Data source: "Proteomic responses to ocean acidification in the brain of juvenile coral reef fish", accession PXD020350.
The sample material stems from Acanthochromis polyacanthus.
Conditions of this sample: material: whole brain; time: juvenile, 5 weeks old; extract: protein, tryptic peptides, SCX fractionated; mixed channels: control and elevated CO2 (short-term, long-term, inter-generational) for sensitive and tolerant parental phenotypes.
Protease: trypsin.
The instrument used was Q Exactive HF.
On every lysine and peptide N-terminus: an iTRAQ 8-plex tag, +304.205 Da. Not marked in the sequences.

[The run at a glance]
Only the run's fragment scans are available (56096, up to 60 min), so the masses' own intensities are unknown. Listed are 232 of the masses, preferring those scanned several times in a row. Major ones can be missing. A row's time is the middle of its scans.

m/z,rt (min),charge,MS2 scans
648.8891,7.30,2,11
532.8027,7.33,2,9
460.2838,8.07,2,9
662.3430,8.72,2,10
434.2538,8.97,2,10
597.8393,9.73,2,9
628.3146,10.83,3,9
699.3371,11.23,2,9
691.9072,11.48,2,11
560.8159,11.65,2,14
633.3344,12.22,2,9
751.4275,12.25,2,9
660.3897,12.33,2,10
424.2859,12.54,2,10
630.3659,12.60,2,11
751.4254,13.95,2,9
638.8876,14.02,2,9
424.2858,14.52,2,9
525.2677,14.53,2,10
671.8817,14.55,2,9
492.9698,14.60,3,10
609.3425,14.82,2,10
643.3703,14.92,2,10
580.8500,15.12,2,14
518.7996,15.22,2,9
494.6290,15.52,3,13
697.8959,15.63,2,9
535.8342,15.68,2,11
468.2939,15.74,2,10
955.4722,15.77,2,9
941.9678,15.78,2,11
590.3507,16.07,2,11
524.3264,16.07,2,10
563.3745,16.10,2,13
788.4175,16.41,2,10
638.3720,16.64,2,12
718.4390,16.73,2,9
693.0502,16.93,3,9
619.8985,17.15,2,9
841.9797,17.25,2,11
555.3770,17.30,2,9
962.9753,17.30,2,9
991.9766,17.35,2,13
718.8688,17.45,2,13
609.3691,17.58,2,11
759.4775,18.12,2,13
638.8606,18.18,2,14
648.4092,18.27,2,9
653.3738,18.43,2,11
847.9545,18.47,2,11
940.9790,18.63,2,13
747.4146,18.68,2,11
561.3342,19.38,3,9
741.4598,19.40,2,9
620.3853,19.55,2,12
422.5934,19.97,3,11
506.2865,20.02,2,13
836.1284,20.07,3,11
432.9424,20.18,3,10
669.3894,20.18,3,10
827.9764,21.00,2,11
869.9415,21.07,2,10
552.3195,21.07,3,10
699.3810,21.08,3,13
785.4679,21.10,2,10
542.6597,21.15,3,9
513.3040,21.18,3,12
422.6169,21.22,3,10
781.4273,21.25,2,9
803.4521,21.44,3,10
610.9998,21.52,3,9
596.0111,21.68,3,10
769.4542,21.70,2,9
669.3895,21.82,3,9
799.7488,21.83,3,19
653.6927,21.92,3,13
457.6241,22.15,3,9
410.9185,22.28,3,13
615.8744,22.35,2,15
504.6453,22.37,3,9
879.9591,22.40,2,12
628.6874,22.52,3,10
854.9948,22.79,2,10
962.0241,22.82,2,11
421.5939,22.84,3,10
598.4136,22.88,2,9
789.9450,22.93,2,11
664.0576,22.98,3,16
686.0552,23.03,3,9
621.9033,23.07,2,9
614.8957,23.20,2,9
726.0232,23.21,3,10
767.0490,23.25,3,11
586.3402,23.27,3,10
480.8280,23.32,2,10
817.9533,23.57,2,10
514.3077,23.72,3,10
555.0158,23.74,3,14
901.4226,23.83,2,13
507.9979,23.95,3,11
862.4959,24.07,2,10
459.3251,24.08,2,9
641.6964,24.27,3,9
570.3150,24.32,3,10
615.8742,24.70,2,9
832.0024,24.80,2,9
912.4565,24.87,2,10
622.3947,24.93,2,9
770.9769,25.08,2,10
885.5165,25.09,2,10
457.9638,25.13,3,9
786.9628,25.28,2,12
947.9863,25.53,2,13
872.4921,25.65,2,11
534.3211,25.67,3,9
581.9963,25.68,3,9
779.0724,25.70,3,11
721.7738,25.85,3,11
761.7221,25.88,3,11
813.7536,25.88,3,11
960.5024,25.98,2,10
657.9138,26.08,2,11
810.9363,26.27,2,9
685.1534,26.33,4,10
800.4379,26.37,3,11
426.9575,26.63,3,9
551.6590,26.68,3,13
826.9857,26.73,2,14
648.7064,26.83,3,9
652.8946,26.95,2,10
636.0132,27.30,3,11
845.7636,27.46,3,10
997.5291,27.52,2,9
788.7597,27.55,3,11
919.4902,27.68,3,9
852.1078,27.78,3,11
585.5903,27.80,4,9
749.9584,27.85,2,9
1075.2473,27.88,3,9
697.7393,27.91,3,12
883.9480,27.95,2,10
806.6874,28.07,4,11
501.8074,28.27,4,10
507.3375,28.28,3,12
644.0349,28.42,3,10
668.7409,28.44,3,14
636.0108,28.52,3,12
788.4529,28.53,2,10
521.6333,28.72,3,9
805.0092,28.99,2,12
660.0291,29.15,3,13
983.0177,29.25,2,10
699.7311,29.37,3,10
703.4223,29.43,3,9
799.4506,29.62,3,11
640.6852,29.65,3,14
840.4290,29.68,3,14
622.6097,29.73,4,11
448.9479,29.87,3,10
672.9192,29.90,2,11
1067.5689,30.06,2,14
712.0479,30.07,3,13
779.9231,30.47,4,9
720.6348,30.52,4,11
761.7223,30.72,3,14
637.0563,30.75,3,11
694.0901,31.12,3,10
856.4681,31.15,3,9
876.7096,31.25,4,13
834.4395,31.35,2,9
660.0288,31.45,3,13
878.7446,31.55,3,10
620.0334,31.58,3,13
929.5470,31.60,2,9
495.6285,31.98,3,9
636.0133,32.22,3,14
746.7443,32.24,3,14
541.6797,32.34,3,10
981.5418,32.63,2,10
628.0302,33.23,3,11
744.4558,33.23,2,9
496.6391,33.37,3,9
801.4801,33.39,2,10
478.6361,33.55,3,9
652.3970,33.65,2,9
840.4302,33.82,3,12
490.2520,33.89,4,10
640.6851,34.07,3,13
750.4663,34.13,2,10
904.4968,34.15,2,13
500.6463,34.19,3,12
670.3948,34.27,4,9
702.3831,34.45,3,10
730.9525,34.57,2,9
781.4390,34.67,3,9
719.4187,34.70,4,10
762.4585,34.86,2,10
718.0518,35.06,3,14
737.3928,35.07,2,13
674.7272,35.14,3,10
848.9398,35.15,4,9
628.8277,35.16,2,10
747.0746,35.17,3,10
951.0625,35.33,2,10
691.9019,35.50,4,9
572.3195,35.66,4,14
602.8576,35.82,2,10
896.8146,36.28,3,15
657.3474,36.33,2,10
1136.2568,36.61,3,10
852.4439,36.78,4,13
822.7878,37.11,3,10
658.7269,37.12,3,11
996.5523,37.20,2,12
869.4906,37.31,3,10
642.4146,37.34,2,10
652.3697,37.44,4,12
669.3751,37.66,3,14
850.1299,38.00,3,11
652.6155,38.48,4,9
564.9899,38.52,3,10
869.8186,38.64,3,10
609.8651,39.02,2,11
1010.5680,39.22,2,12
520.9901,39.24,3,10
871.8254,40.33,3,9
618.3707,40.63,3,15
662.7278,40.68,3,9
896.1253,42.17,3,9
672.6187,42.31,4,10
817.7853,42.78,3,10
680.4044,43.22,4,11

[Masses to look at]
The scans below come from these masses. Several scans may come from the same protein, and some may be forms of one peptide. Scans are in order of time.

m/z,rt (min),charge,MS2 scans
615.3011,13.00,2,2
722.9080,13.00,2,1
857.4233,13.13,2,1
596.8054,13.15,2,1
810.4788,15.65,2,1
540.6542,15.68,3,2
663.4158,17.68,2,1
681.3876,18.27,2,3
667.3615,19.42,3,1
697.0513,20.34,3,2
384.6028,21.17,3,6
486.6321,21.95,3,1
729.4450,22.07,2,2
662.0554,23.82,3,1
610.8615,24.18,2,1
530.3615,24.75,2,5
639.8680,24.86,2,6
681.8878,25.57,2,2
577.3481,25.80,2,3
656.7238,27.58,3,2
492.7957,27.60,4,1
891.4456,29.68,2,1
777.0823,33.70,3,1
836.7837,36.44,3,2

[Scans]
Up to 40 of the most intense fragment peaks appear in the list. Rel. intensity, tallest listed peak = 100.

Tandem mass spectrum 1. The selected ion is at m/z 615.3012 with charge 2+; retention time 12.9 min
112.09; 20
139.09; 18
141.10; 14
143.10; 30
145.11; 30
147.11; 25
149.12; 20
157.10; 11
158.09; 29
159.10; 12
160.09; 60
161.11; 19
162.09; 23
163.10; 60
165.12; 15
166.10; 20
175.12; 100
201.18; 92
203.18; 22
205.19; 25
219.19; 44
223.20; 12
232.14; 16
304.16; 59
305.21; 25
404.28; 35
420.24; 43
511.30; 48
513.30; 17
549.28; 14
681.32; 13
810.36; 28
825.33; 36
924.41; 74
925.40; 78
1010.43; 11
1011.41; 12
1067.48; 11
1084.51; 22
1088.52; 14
Putative IDs:
1. DEFTEER 0.99
Fragment ions:
175.12	y1
304.16	y2
681.32	y5
810.36	y6
420.24	b1
549.28	b2
158.09	y1-NH3
112.09	immonium R-NH3
305.21	intact tag

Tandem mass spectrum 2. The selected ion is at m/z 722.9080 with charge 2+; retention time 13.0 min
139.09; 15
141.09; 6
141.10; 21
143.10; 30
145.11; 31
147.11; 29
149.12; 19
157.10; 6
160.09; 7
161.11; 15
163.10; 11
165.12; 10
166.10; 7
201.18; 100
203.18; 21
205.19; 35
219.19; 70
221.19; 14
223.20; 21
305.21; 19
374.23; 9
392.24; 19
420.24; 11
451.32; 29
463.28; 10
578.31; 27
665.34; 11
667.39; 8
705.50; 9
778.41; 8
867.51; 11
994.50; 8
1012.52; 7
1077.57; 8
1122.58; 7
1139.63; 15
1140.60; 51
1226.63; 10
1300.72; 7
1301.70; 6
Putative IDs:
1. SADSLSEK 0.99
Fragment ions:
451.32	y1
667.39	y3
867.51	y5
392.24	b1
463.28	b2
578.31	b3
665.34	b4
778.41	b5
994.50	b7
305.21	intact tag

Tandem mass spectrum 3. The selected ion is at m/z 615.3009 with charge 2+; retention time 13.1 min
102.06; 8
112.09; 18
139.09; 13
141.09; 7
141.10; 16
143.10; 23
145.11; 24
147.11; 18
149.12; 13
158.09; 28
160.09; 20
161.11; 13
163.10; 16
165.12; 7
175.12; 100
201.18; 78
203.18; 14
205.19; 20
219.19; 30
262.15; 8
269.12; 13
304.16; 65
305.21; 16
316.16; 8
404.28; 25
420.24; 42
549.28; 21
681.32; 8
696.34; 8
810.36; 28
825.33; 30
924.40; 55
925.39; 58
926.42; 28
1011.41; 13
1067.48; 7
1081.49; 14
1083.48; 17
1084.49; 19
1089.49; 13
The same precursor as scan 1 and at about the same time. Recurring here: scan 1's b1, b2, y1, y2, y5 and y6.
Putative IDs:
1. DEFTEER 0.98
Fragment ions:
175.12	y1
304.16	y2
681.32	y5
810.36	y6
420.24	b1
549.28	b2
696.34	b3
158.09	y1-NH3
102.06	immonium E
112.09	immonium R-NH3
305.21	intact tag

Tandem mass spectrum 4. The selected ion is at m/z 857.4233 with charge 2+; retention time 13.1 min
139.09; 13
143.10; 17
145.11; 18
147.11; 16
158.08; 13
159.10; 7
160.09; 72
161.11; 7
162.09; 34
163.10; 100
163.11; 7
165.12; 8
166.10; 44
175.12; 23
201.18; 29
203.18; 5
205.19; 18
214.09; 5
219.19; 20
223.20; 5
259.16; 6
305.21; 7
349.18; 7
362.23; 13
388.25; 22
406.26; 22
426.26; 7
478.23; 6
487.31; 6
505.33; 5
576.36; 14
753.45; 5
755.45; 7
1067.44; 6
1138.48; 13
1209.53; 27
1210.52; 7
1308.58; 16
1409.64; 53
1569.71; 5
Putative IDs:
1. TVAATNMNEESSR 0.99
Fragment ions:
175.12	y1
349.18	y3
478.23	y4
1067.44	y9
1138.48	y10
1209.53	y11
1308.58	y12
406.26	b1
505.33	b2
576.36	b3
487.31	b2-H2O
305.21	intact tag

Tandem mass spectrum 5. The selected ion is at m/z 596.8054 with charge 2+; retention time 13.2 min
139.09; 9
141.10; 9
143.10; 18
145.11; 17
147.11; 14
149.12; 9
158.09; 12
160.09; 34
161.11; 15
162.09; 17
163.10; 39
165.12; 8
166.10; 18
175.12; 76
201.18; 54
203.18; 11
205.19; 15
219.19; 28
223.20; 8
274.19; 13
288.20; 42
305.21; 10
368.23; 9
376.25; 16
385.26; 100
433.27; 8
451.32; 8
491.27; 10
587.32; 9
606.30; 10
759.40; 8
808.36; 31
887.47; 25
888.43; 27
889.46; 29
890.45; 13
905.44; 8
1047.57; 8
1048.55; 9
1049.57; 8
Putative IDs:
1. ADDSDPLR 0.99
Fragment ions:
175.12	y1
288.20	y2
385.26	y3
587.32	y5
376.25	b1
491.27	b2
606.30	b3
808.36	b5
158.09	y1-NH3
368.23	y3-NH3
305.21	intact tag

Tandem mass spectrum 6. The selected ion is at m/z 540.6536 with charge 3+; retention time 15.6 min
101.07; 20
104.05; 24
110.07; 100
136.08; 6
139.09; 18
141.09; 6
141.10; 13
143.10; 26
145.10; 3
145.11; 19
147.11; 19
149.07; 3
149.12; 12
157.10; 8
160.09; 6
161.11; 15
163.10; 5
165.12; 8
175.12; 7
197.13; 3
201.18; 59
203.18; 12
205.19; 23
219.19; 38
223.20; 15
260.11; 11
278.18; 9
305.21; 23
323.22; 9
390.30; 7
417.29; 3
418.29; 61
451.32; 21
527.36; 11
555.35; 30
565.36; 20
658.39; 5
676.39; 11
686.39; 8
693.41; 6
Putative IDs:
1. LHMQLQNK 0.99
Fragment ions:
451.32	y1
565.36	y2
693.41	y3
418.29	b1
555.35	b2
278.18	b2 2+
686.39	b3
676.39	y3-NH3
390.30	a1
527.36	a2
658.39	a3
260.11	int. MQ
101.07	immonium Q
104.05	immonium M
110.07	immonium H
305.21	intact tag

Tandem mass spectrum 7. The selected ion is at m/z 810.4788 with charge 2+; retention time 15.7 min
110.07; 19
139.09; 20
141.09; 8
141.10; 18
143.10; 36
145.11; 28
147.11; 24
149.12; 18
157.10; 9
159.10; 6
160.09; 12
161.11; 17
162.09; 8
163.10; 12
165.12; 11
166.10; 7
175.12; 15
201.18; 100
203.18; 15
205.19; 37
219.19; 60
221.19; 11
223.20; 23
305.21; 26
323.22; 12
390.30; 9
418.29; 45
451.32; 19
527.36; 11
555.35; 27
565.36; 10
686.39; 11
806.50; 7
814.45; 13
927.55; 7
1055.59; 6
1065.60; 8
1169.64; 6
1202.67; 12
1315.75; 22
Same neutral mass as scan 6, at another charge and at about the same time. The peaks in common include scan 6's b1, b2, b3, y1 and y2.
Putative IDs:
1. LHMQLQNK 0.99
Fragment ions:
451.32	y1
565.36	y2
806.50	y4
1065.60	y6
1202.67	y7
418.29	b1
555.35	b2
686.39	b3
814.45	b4
1055.59	b6
1169.64	b7
390.30	a1
527.36	a2
110.07	immonium H
305.21	intact tag

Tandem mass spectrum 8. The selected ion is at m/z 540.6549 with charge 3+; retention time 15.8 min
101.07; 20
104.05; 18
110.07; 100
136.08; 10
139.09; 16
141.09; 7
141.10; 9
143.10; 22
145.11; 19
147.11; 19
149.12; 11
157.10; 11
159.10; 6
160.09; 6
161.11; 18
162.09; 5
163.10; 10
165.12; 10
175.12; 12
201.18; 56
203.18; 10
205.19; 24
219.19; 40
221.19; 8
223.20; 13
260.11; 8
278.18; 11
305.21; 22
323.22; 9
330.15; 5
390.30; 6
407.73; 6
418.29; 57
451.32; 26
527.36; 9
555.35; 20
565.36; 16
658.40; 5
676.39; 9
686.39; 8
The same neutral mass as scan 7, at another charge and at about the same time. The peaks in common include scan 7's b1, b2, b3, y1 and y2.
Putative IDs:
1. LHMQLQNK 0.99
Fragment ions:
451.32	y1
565.36	y2
418.29	b1
555.35	b2
278.18	b2 2+
686.39	b3
407.73	b4 2+
676.39	y3-NH3
390.30	a1
527.36	a2
658.40	a3
260.11	int. MQ
101.07	immonium Q
104.05	immonium M
110.07	immonium H
305.21	intact tag

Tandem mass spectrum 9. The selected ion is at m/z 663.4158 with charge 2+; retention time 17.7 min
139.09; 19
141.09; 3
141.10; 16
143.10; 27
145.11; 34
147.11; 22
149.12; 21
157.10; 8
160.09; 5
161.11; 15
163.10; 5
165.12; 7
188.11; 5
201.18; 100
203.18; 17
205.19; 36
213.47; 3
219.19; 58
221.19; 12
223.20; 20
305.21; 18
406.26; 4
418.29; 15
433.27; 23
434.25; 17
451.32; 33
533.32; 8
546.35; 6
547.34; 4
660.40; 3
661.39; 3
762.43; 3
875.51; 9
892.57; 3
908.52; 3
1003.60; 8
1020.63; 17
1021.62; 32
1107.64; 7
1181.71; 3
Putative IDs:
1. IGADTLK 0.85
2. none of these 0.15
Fragment ions:
451.32	y1
908.52	y6
418.29	b1
546.35	b3
661.39	b4
762.43	b5
875.51	b6
305.21	intact tag

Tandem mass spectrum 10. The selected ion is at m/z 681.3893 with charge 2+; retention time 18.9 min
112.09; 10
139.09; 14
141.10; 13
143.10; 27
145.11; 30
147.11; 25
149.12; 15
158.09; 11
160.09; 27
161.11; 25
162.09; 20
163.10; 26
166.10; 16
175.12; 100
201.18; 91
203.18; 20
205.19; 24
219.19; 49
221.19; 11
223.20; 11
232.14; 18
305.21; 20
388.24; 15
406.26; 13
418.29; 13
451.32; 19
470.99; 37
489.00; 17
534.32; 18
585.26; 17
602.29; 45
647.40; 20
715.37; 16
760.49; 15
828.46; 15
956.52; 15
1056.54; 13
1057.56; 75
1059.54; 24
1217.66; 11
Putative IDs:
1. TQLLPSQDR 0.99
Fragment ions:
175.12	y1
602.29	y5
715.37	y6
828.46	y7
956.52	y8
406.26	b1
534.32	b2
647.40	b3
760.49	b4
158.09	y1-NH3
585.26	y5-NH3
112.09	immonium R-NH3
305.21	intact tag

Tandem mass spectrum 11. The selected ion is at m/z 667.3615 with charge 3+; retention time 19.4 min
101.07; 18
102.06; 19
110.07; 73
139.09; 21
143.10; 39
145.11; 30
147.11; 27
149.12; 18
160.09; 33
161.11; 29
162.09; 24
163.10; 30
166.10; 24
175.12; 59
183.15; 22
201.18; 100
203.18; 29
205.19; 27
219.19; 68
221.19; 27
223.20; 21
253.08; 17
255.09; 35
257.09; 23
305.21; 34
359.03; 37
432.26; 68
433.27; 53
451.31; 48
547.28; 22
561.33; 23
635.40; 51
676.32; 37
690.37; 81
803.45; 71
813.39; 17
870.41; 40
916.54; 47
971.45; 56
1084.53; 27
Putative IDs:
1. QQELLLTGHEDGTVR 0.99
Fragment ions:
175.12	y1
432.26	y4
547.28	y5
676.32	y6
813.39	y7
870.41	y8
971.45	y9
1084.53	y10
433.27	b1
561.33	b2
690.37	b3
803.45	b4
916.54	b5
101.07	immonium Q
102.06	immonium E
110.07	immonium H
305.21	intact tag

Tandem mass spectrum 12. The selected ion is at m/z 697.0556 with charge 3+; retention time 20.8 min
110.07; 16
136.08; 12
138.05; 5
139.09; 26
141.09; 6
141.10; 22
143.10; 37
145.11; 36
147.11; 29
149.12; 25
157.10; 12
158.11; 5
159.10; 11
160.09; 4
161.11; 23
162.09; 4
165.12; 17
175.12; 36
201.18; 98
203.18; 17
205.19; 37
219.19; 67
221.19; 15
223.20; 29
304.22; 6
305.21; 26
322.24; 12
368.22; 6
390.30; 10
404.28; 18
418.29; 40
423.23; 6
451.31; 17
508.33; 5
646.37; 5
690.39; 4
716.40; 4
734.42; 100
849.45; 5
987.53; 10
Putative IDs:
1. IKNEM(ox)DPTLTFR 0.90
Fragment ions:
175.12	y1
423.23	y3
734.42	y6
849.45	y7
418.29	b1
716.40	y6-H2O
390.30	a1
305.21	intact tag

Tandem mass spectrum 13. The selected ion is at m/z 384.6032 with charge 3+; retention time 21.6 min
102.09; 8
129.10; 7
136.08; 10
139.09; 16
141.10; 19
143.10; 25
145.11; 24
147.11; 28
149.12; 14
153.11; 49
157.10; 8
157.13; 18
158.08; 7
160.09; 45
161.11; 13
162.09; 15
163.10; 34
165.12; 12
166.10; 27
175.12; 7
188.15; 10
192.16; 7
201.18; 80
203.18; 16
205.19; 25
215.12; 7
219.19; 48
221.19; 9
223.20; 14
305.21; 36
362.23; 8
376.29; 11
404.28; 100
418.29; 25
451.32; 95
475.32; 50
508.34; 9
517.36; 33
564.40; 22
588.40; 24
Putative IDs: no reliable match

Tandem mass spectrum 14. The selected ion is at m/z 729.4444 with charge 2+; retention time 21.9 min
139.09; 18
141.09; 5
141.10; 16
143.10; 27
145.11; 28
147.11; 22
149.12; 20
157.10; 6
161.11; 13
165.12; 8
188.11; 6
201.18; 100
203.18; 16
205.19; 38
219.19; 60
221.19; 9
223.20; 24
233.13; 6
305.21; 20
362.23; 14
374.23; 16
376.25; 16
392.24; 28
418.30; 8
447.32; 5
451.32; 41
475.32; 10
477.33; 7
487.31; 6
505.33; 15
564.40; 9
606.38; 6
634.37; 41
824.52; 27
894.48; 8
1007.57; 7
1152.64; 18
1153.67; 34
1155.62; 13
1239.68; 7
Putative IDs:
1. SIEPYLK 0.99
Fragment ions:
451.32	y1
564.40	y2
824.52	y4
392.24	b1
505.33	b2
634.37	b3
894.48	b5
1007.57	b6
487.31	b2-H2O
477.33	a2
606.38	a3
305.21	intact tag

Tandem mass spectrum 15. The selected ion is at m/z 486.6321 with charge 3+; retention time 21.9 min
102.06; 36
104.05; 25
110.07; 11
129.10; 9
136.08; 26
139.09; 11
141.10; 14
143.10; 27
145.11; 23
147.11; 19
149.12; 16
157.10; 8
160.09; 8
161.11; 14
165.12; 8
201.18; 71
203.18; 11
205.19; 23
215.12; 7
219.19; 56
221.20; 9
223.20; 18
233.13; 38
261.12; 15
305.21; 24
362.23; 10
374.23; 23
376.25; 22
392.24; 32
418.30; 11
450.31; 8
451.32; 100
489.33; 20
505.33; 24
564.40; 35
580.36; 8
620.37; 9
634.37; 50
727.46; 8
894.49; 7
The same neutral mass as scan 14, at another charge and at about the same time. Recurring here: that scan's b1, b2, b3, b5, y1 and y2.
Putative IDs:
1. SIEPYLK 0.99
Fragment ions:
451.32	y1
564.40	y2
727.46	y3
392.24	b1
505.33	b2
634.37	b3
894.49	b5
102.06	immonium E
136.08	immonium Y
305.21	intact tag

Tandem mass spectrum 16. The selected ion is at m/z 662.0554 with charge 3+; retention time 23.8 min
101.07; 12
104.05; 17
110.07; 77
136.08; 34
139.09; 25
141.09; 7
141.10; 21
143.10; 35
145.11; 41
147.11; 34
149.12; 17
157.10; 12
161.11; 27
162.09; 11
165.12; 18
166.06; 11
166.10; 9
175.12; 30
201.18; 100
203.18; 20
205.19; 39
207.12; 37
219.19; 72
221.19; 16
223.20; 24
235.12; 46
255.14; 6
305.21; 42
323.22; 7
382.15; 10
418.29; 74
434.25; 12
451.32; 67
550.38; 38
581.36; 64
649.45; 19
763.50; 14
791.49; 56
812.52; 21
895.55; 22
Putative IDs:
1. IYPLPHM(ox)YVVK 0.99
Fragment ions:
451.32	y1
550.38	y2
649.45	y3
812.52	y4
418.29	b1
581.36	b2
791.49	b4
895.55	y5-CH4SO
763.50	a4
382.15	int. PHM(ox)
104.05	immonium M
110.07	immonium H
136.08	immonium Y
305.21	intact tag

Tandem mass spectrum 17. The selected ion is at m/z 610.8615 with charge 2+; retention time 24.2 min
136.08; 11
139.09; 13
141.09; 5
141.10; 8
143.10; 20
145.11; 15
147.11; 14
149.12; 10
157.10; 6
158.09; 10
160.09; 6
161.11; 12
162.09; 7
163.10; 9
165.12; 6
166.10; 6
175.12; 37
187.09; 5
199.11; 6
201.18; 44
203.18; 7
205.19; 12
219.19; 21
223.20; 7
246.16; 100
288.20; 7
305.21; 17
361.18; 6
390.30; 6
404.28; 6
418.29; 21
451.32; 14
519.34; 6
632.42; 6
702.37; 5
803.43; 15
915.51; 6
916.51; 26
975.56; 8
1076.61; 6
Putative IDs:
1. ITLVEDAR 0.99
Fragment ions:
175.12	y1
246.16	y2
361.18	y3
702.37	y6
803.43	y7
418.29	b1
519.34	b2
632.42	b3
975.56	b6
158.09	y1-NH3
390.30	a1
305.21	intact tag

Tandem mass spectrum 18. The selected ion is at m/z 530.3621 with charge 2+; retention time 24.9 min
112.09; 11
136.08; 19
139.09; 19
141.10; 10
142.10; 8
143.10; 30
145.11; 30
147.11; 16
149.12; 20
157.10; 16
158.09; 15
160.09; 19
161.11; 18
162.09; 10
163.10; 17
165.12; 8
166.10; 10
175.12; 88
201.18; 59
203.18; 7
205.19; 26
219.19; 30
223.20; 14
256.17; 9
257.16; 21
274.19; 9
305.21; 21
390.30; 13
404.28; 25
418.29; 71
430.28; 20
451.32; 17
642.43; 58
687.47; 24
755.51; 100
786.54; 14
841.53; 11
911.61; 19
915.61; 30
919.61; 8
Putative IDs: no peptide assigned

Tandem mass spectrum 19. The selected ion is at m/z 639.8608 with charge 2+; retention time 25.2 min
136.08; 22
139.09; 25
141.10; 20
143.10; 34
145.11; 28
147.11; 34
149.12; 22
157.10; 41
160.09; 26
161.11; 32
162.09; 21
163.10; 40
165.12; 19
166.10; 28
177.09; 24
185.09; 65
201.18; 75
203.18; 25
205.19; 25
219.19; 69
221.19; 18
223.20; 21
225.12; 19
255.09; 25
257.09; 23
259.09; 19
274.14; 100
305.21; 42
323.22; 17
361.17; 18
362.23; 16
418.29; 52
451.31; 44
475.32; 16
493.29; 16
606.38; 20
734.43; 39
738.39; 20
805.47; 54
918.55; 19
Putative IDs:
1. TSLQALSPSA 0.99
Fragment ions:
177.09	y2
274.14	y3
361.17	y4
493.29	b2
606.38	b3
734.43	b4
805.47	b5
918.55	b6
305.21	intact tag

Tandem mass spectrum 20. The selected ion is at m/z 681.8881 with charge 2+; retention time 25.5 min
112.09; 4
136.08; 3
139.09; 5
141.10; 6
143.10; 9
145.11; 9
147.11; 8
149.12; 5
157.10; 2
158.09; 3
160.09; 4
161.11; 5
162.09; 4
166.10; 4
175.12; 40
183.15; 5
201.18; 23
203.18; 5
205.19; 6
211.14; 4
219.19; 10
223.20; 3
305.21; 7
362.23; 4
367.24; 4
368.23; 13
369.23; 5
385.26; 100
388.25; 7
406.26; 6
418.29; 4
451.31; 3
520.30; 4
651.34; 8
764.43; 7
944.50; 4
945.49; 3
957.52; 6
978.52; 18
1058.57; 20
Putative IDs:
1. TGGMIVDPLR 0.99
Fragment ions:
175.12	y1
385.26	y3
957.52	y9
406.26	b1
520.30	b3
651.34	b4
764.43	b5
978.52	b7
158.09	y1-NH3
367.24	y3-H2O
368.23	y3-NH3
183.15	int. PL-CO
211.14	int. PL
112.09	immonium R-NH3
305.21	intact tag

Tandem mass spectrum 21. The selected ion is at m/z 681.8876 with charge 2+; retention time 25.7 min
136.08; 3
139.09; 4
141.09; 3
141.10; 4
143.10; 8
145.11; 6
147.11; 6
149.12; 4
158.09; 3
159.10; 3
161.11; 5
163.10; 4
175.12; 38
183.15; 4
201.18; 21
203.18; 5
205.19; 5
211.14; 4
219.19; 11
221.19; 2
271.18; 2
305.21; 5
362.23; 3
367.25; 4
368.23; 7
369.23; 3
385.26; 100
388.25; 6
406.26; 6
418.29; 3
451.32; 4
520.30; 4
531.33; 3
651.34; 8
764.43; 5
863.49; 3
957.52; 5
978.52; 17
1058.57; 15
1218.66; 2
Same precursor as scan 20 and at about the same time. Recurring here: scan 20's b1, b3, b4, b5, b7, y1, y3 and y9.
Putative IDs:
1. TGGMIVDPLR 0.99
Fragment ions:
175.12	y1
385.26	y3
957.52	y9
406.26	b1
520.30	b3
651.34	b4
764.43	b5
863.49	b6
978.52	b7
158.09	y1-NH3
271.18	y2-NH3
367.25	y3-H2O
368.23	y3-NH3
183.15	int. PL-CO
211.14	int. PL
305.21	intact tag

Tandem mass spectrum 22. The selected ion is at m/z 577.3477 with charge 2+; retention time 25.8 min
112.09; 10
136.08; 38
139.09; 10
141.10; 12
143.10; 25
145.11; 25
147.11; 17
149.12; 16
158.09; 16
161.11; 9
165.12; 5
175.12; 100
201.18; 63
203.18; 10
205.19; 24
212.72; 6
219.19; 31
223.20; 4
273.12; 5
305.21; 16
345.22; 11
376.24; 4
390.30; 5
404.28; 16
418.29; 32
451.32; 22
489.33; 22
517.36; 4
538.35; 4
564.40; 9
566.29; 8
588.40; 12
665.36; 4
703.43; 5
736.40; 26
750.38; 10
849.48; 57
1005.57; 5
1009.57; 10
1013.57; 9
Putative IDs:
1. LAVYIDR 0.60
2. none of these 0.40
Fragment ions:
175.12	y1
566.29	y4
665.36	y5
736.40	y6
418.29	b1
489.33	b2
588.40	b3
158.09	y1-NH3
273.12	y2-NH3
390.30	a1
112.09	immonium R-NH3
136.08	immonium Y
305.21	intact tag

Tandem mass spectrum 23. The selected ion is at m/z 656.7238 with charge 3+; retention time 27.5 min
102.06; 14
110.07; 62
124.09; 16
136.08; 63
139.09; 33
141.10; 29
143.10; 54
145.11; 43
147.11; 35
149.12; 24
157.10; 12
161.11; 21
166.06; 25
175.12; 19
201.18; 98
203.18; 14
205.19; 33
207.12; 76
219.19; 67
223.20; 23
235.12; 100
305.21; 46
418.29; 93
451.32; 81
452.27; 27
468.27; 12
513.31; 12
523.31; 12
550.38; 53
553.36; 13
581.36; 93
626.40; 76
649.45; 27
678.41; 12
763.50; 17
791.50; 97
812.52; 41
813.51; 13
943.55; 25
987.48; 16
Against scan 16, this peptide measures about 15.99 Da lighter. The peaks in common include scan 16's b1, b2, b4, y1, y2, y3 and y4.
Putative IDs:
1. IYPLPHMYVVK 0.99
Fragment ions:
451.32	y1
550.38	y2
649.45	y3
812.52	y4
943.55	y5
418.29	b1
581.36	b2
678.41	b3
791.50	b4
513.31	b6 2+
553.36	a2
763.50	a4
207.12	int. PH-CO
235.12	int. PH
110.07	immonium H
136.08	immonium Y
305.21	intact tag

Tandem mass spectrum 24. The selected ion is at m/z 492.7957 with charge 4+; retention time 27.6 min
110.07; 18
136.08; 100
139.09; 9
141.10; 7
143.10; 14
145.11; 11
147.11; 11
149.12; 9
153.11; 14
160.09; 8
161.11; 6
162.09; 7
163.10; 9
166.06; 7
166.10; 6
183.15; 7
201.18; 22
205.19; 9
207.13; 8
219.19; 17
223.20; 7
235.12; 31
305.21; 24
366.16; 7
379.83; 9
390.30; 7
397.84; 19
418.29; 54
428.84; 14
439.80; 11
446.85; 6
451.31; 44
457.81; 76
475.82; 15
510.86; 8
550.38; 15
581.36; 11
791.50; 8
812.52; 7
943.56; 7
The same neutral mass as scan 23, in a different charge state and at about the same time. The peaks in common include that scan's b1, b2, b4, y1, y2, y4 and y5.
Putative IDs:
1. IYPLPHMYVVK 0.99
Fragment ions:
451.31	y1
550.38	y2
812.52	y4
943.56	y5
418.29	b1
581.36	b2
791.50	b4
390.30	a1
207.13	int. PH-CO
235.12	int. PH
366.16	int. PHM
110.07	immonium H
136.08	immonium Y
305.21	intact tag

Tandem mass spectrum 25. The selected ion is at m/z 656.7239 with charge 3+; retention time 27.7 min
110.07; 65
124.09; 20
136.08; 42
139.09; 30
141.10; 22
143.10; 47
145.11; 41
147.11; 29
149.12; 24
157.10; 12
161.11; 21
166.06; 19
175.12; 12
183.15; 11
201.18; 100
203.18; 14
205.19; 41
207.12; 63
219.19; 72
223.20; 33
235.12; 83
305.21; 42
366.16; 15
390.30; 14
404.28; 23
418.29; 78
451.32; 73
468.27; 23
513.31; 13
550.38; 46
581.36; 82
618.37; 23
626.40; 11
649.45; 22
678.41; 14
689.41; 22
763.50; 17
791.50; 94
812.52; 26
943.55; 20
The same precursor as scan 23 and at about the same time. The peaks in common include that scan's b3, b4, b6 2+, y1, y2, y3, y4 and y5.
Putative IDs:
1. IYPLPHMYVVK 0.99
Fragment ions:
451.32	y1
550.38	y2
649.45	y3
812.52	y4
943.55	y5
418.29	b1
581.36	b2
678.41	b3
791.50	b4
513.31	b6 2+
390.30	a1
207.12	int. PH-CO
235.12	int. PH
366.16	int. PHM
110.07	immonium H
136.08	immonium Y
305.21	intact tag

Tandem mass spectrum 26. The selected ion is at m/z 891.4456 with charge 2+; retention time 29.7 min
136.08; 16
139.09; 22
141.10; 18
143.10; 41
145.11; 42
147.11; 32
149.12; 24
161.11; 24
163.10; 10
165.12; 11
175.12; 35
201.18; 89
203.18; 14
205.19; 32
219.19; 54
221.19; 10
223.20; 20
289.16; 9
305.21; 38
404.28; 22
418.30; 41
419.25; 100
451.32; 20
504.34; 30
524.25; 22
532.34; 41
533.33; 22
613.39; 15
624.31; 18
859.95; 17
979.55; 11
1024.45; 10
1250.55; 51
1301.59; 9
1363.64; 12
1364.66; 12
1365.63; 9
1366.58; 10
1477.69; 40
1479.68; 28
Putative IDs:
1. NLPEIEEEFRSD 0.90
Fragment ions:
524.25	y4
1024.45	y8
1250.55	y10
1363.64	y11
419.25	b1
532.34	b2
504.34	a2
305.21	intact tag

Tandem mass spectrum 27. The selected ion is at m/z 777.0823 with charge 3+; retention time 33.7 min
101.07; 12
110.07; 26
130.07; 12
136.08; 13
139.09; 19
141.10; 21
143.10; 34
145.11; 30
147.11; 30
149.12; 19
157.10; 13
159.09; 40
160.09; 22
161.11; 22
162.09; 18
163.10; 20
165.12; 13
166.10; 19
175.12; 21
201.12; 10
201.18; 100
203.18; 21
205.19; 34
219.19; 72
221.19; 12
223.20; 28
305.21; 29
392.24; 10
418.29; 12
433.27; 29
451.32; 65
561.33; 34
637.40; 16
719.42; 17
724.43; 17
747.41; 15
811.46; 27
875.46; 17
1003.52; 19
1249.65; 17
Putative IDs:
1. QQWQQLSDSLSSWK 0.99
Fragment ions:
451.32	y1
637.40	y2
724.43	y3
811.46	y4
433.27	b1
561.33	b2
747.41	b3
875.46	b4
1003.52	b5
719.42	a3
101.07	immonium Q
159.09	immonium W
305.21	intact tag

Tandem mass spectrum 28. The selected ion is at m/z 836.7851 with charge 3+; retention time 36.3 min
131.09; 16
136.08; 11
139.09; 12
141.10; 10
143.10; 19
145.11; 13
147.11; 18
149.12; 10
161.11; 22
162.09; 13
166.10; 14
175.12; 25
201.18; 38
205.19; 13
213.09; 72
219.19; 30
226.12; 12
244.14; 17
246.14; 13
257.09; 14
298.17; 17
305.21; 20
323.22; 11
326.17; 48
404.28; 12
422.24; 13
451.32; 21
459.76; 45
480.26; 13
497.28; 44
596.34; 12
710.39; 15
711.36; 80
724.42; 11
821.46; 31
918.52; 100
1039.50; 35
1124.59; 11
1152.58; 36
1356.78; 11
Putative IDs:
1. SGFDPSSGIPDILPPGAVPPGAR 0.90
Fragment ions:
175.12	y1
497.28	y5
821.46	y9
918.52	y10
459.76	y10 2+
1356.78	y14
596.34	b3
711.36	b4
1039.50	b8
1152.58	b9
480.26	y5-NH3
1124.59	a9
213.09	int. DP
226.12	int. PGA
326.17	int. IPD
422.24	int. PPGAV
305.21	intact tag

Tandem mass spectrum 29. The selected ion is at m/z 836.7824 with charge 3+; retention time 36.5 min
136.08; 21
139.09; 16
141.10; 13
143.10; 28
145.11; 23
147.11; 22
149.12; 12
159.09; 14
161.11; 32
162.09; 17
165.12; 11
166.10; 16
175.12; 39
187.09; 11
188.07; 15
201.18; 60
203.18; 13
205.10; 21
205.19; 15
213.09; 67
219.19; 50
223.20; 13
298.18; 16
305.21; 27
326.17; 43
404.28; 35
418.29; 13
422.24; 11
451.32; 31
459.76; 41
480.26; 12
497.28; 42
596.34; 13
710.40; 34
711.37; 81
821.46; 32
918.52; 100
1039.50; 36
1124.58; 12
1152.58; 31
Same precursor as scan 28 and at about the same time. Shared peaks include scan 28's b4, b8, b9, y1, y5, y9, y10 and y10 2+.
Putative IDs:
1. SGFDPSSGIPDILPPGAVPPGAR 0.90
Fragment ions:
175.12	y1
497.28	y5
821.46	y9
918.52	y10
459.76	y10 2+
711.37	b4
1039.50	b8
1152.58	b9
480.26	y5-NH3
1124.58	a9
326.17	int. IPD
422.24	int. PPGAV
305.21	intact tag

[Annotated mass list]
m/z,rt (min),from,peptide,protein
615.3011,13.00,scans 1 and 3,DEFTEER,"Succinate dehydrogenase [ubiquinone] iron-sulfur subunit, mitochondrial (A0A3Q1EWD1)"
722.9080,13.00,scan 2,SADSLSEK,Proteasome inhibitor PI31 subunit (A0A3Q1FCR5)
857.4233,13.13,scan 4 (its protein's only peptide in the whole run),TVAATNMNEESSR,Kinesin family member 13Bb (A0A3Q1EFD8) (rests on one peptide)
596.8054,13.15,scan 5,ADDSDPLR,Proteasome inhibitor PI31 subunit (A0A3Q1FCR5)
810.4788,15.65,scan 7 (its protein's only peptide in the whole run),LHMQLQNK,NSF attachment protein beta (A0A3Q1GCT3) (rests on one peptide)
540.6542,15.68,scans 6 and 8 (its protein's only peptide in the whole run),LHMQLQNK,NSF attachment protein beta (A0A3Q1GCT3) (rests on one peptide)
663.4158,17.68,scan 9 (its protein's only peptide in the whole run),IGADTLK,SET binding protein 1 (A0A3Q1FJ28) (rests on one peptide)
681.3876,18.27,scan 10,TQLLPSQDR,Proteasome inhibitor PI31 subunit (A0A3Q1FCR5)
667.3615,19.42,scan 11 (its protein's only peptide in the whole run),QQELLLTGHEDGTVR,LLGL scribble cell polarity complex component 1 (A0A3Q1H7T2) (rests on one peptide)
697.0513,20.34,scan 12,IKNEM(ox)DPTLTFR,"Succinate dehydrogenase [ubiquinone] iron-sulfur subunit, mitochondrial (A0A3Q1EWD1)"
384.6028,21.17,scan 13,no label,-
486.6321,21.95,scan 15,SIEPYLK,"Succinate dehydrogenase [ubiquinone] iron-sulfur subunit, mitochondrial (A0A3Q1EWD1)"
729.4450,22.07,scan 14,SIEPYLK,"Succinate dehydrogenase [ubiquinone] iron-sulfur subunit, mitochondrial (A0A3Q1EWD1)"
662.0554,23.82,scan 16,IYPLPHM(ox)YVVK,"Succinate dehydrogenase [ubiquinone] iron-sulfur subunit, mitochondrial (A0A3Q1EWD1)"
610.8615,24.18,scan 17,ITLVEDAR,Contactin associated protein 1 (A0A3Q1I2L7)
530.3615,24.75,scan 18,no label,-
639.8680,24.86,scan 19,TSLQALSPSA,EIF3M
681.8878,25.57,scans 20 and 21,TGGMIVDPLR,Proteasome inhibitor PI31 subunit (A0A3Q1FCR5)
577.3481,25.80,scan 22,LAVYIDR (uncertain),"Lamin B2 (A0A3Q1FU67), if the peptide is right"
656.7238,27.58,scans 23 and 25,IYPLPHMYVVK,"Succinate dehydrogenase [ubiquinone] iron-sulfur subunit, mitochondrial (A0A3Q1EWD1)"
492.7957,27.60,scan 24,IYPLPHMYVVK,"Succinate dehydrogenase [ubiquinone] iron-sulfur subunit, mitochondrial (A0A3Q1EWD1)"
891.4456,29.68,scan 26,NLPEIEEEFRSD,Contactin associated protein 1 (A0A3Q1I2L7)
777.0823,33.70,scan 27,QQWQQLSDSLSSWK,EIF3M
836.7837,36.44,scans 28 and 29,SGFDPSSGIPDILPPGAVPPGAR,Proteasome inhibitor PI31 subunit (A0A3Q1FCR5)

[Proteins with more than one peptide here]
- Scans 1, 3, 12, 14, 15, 16, 23, 24 and 25: 4 peptides of Succinate dehydrogenase [ubiquinone] iron-sulfur subunit, mitochondrial (A0A3Q1EWD1). These scans cover residues 81-92, 129-139, 154-160 and 226-232 of its 283 residues.
- Scans 2, 5, 10, 20, 21, 28 and 29: 5 peptides of Proteasome inhibitor PI31 subunit (A0A3Q1FCR5). These scans cover residues 126-133, 136-144, 164-171, 207-216 and 222-244 of its 273 residues.
- Scans 17 and 26: 2 peptides of Contactin associated protein 1 (A0A3Q1I2L7). These scans cover residues 1130-1137 and 1297-1308 of its 1308 residues.
- Scans 19 and 27: 2 peptides of Eukaryotic translation initiation factor 3 subunit M (EIF3M, A0A3Q1GAF5). These scans cover residues 345-358 and 366-375 of its 375 residues.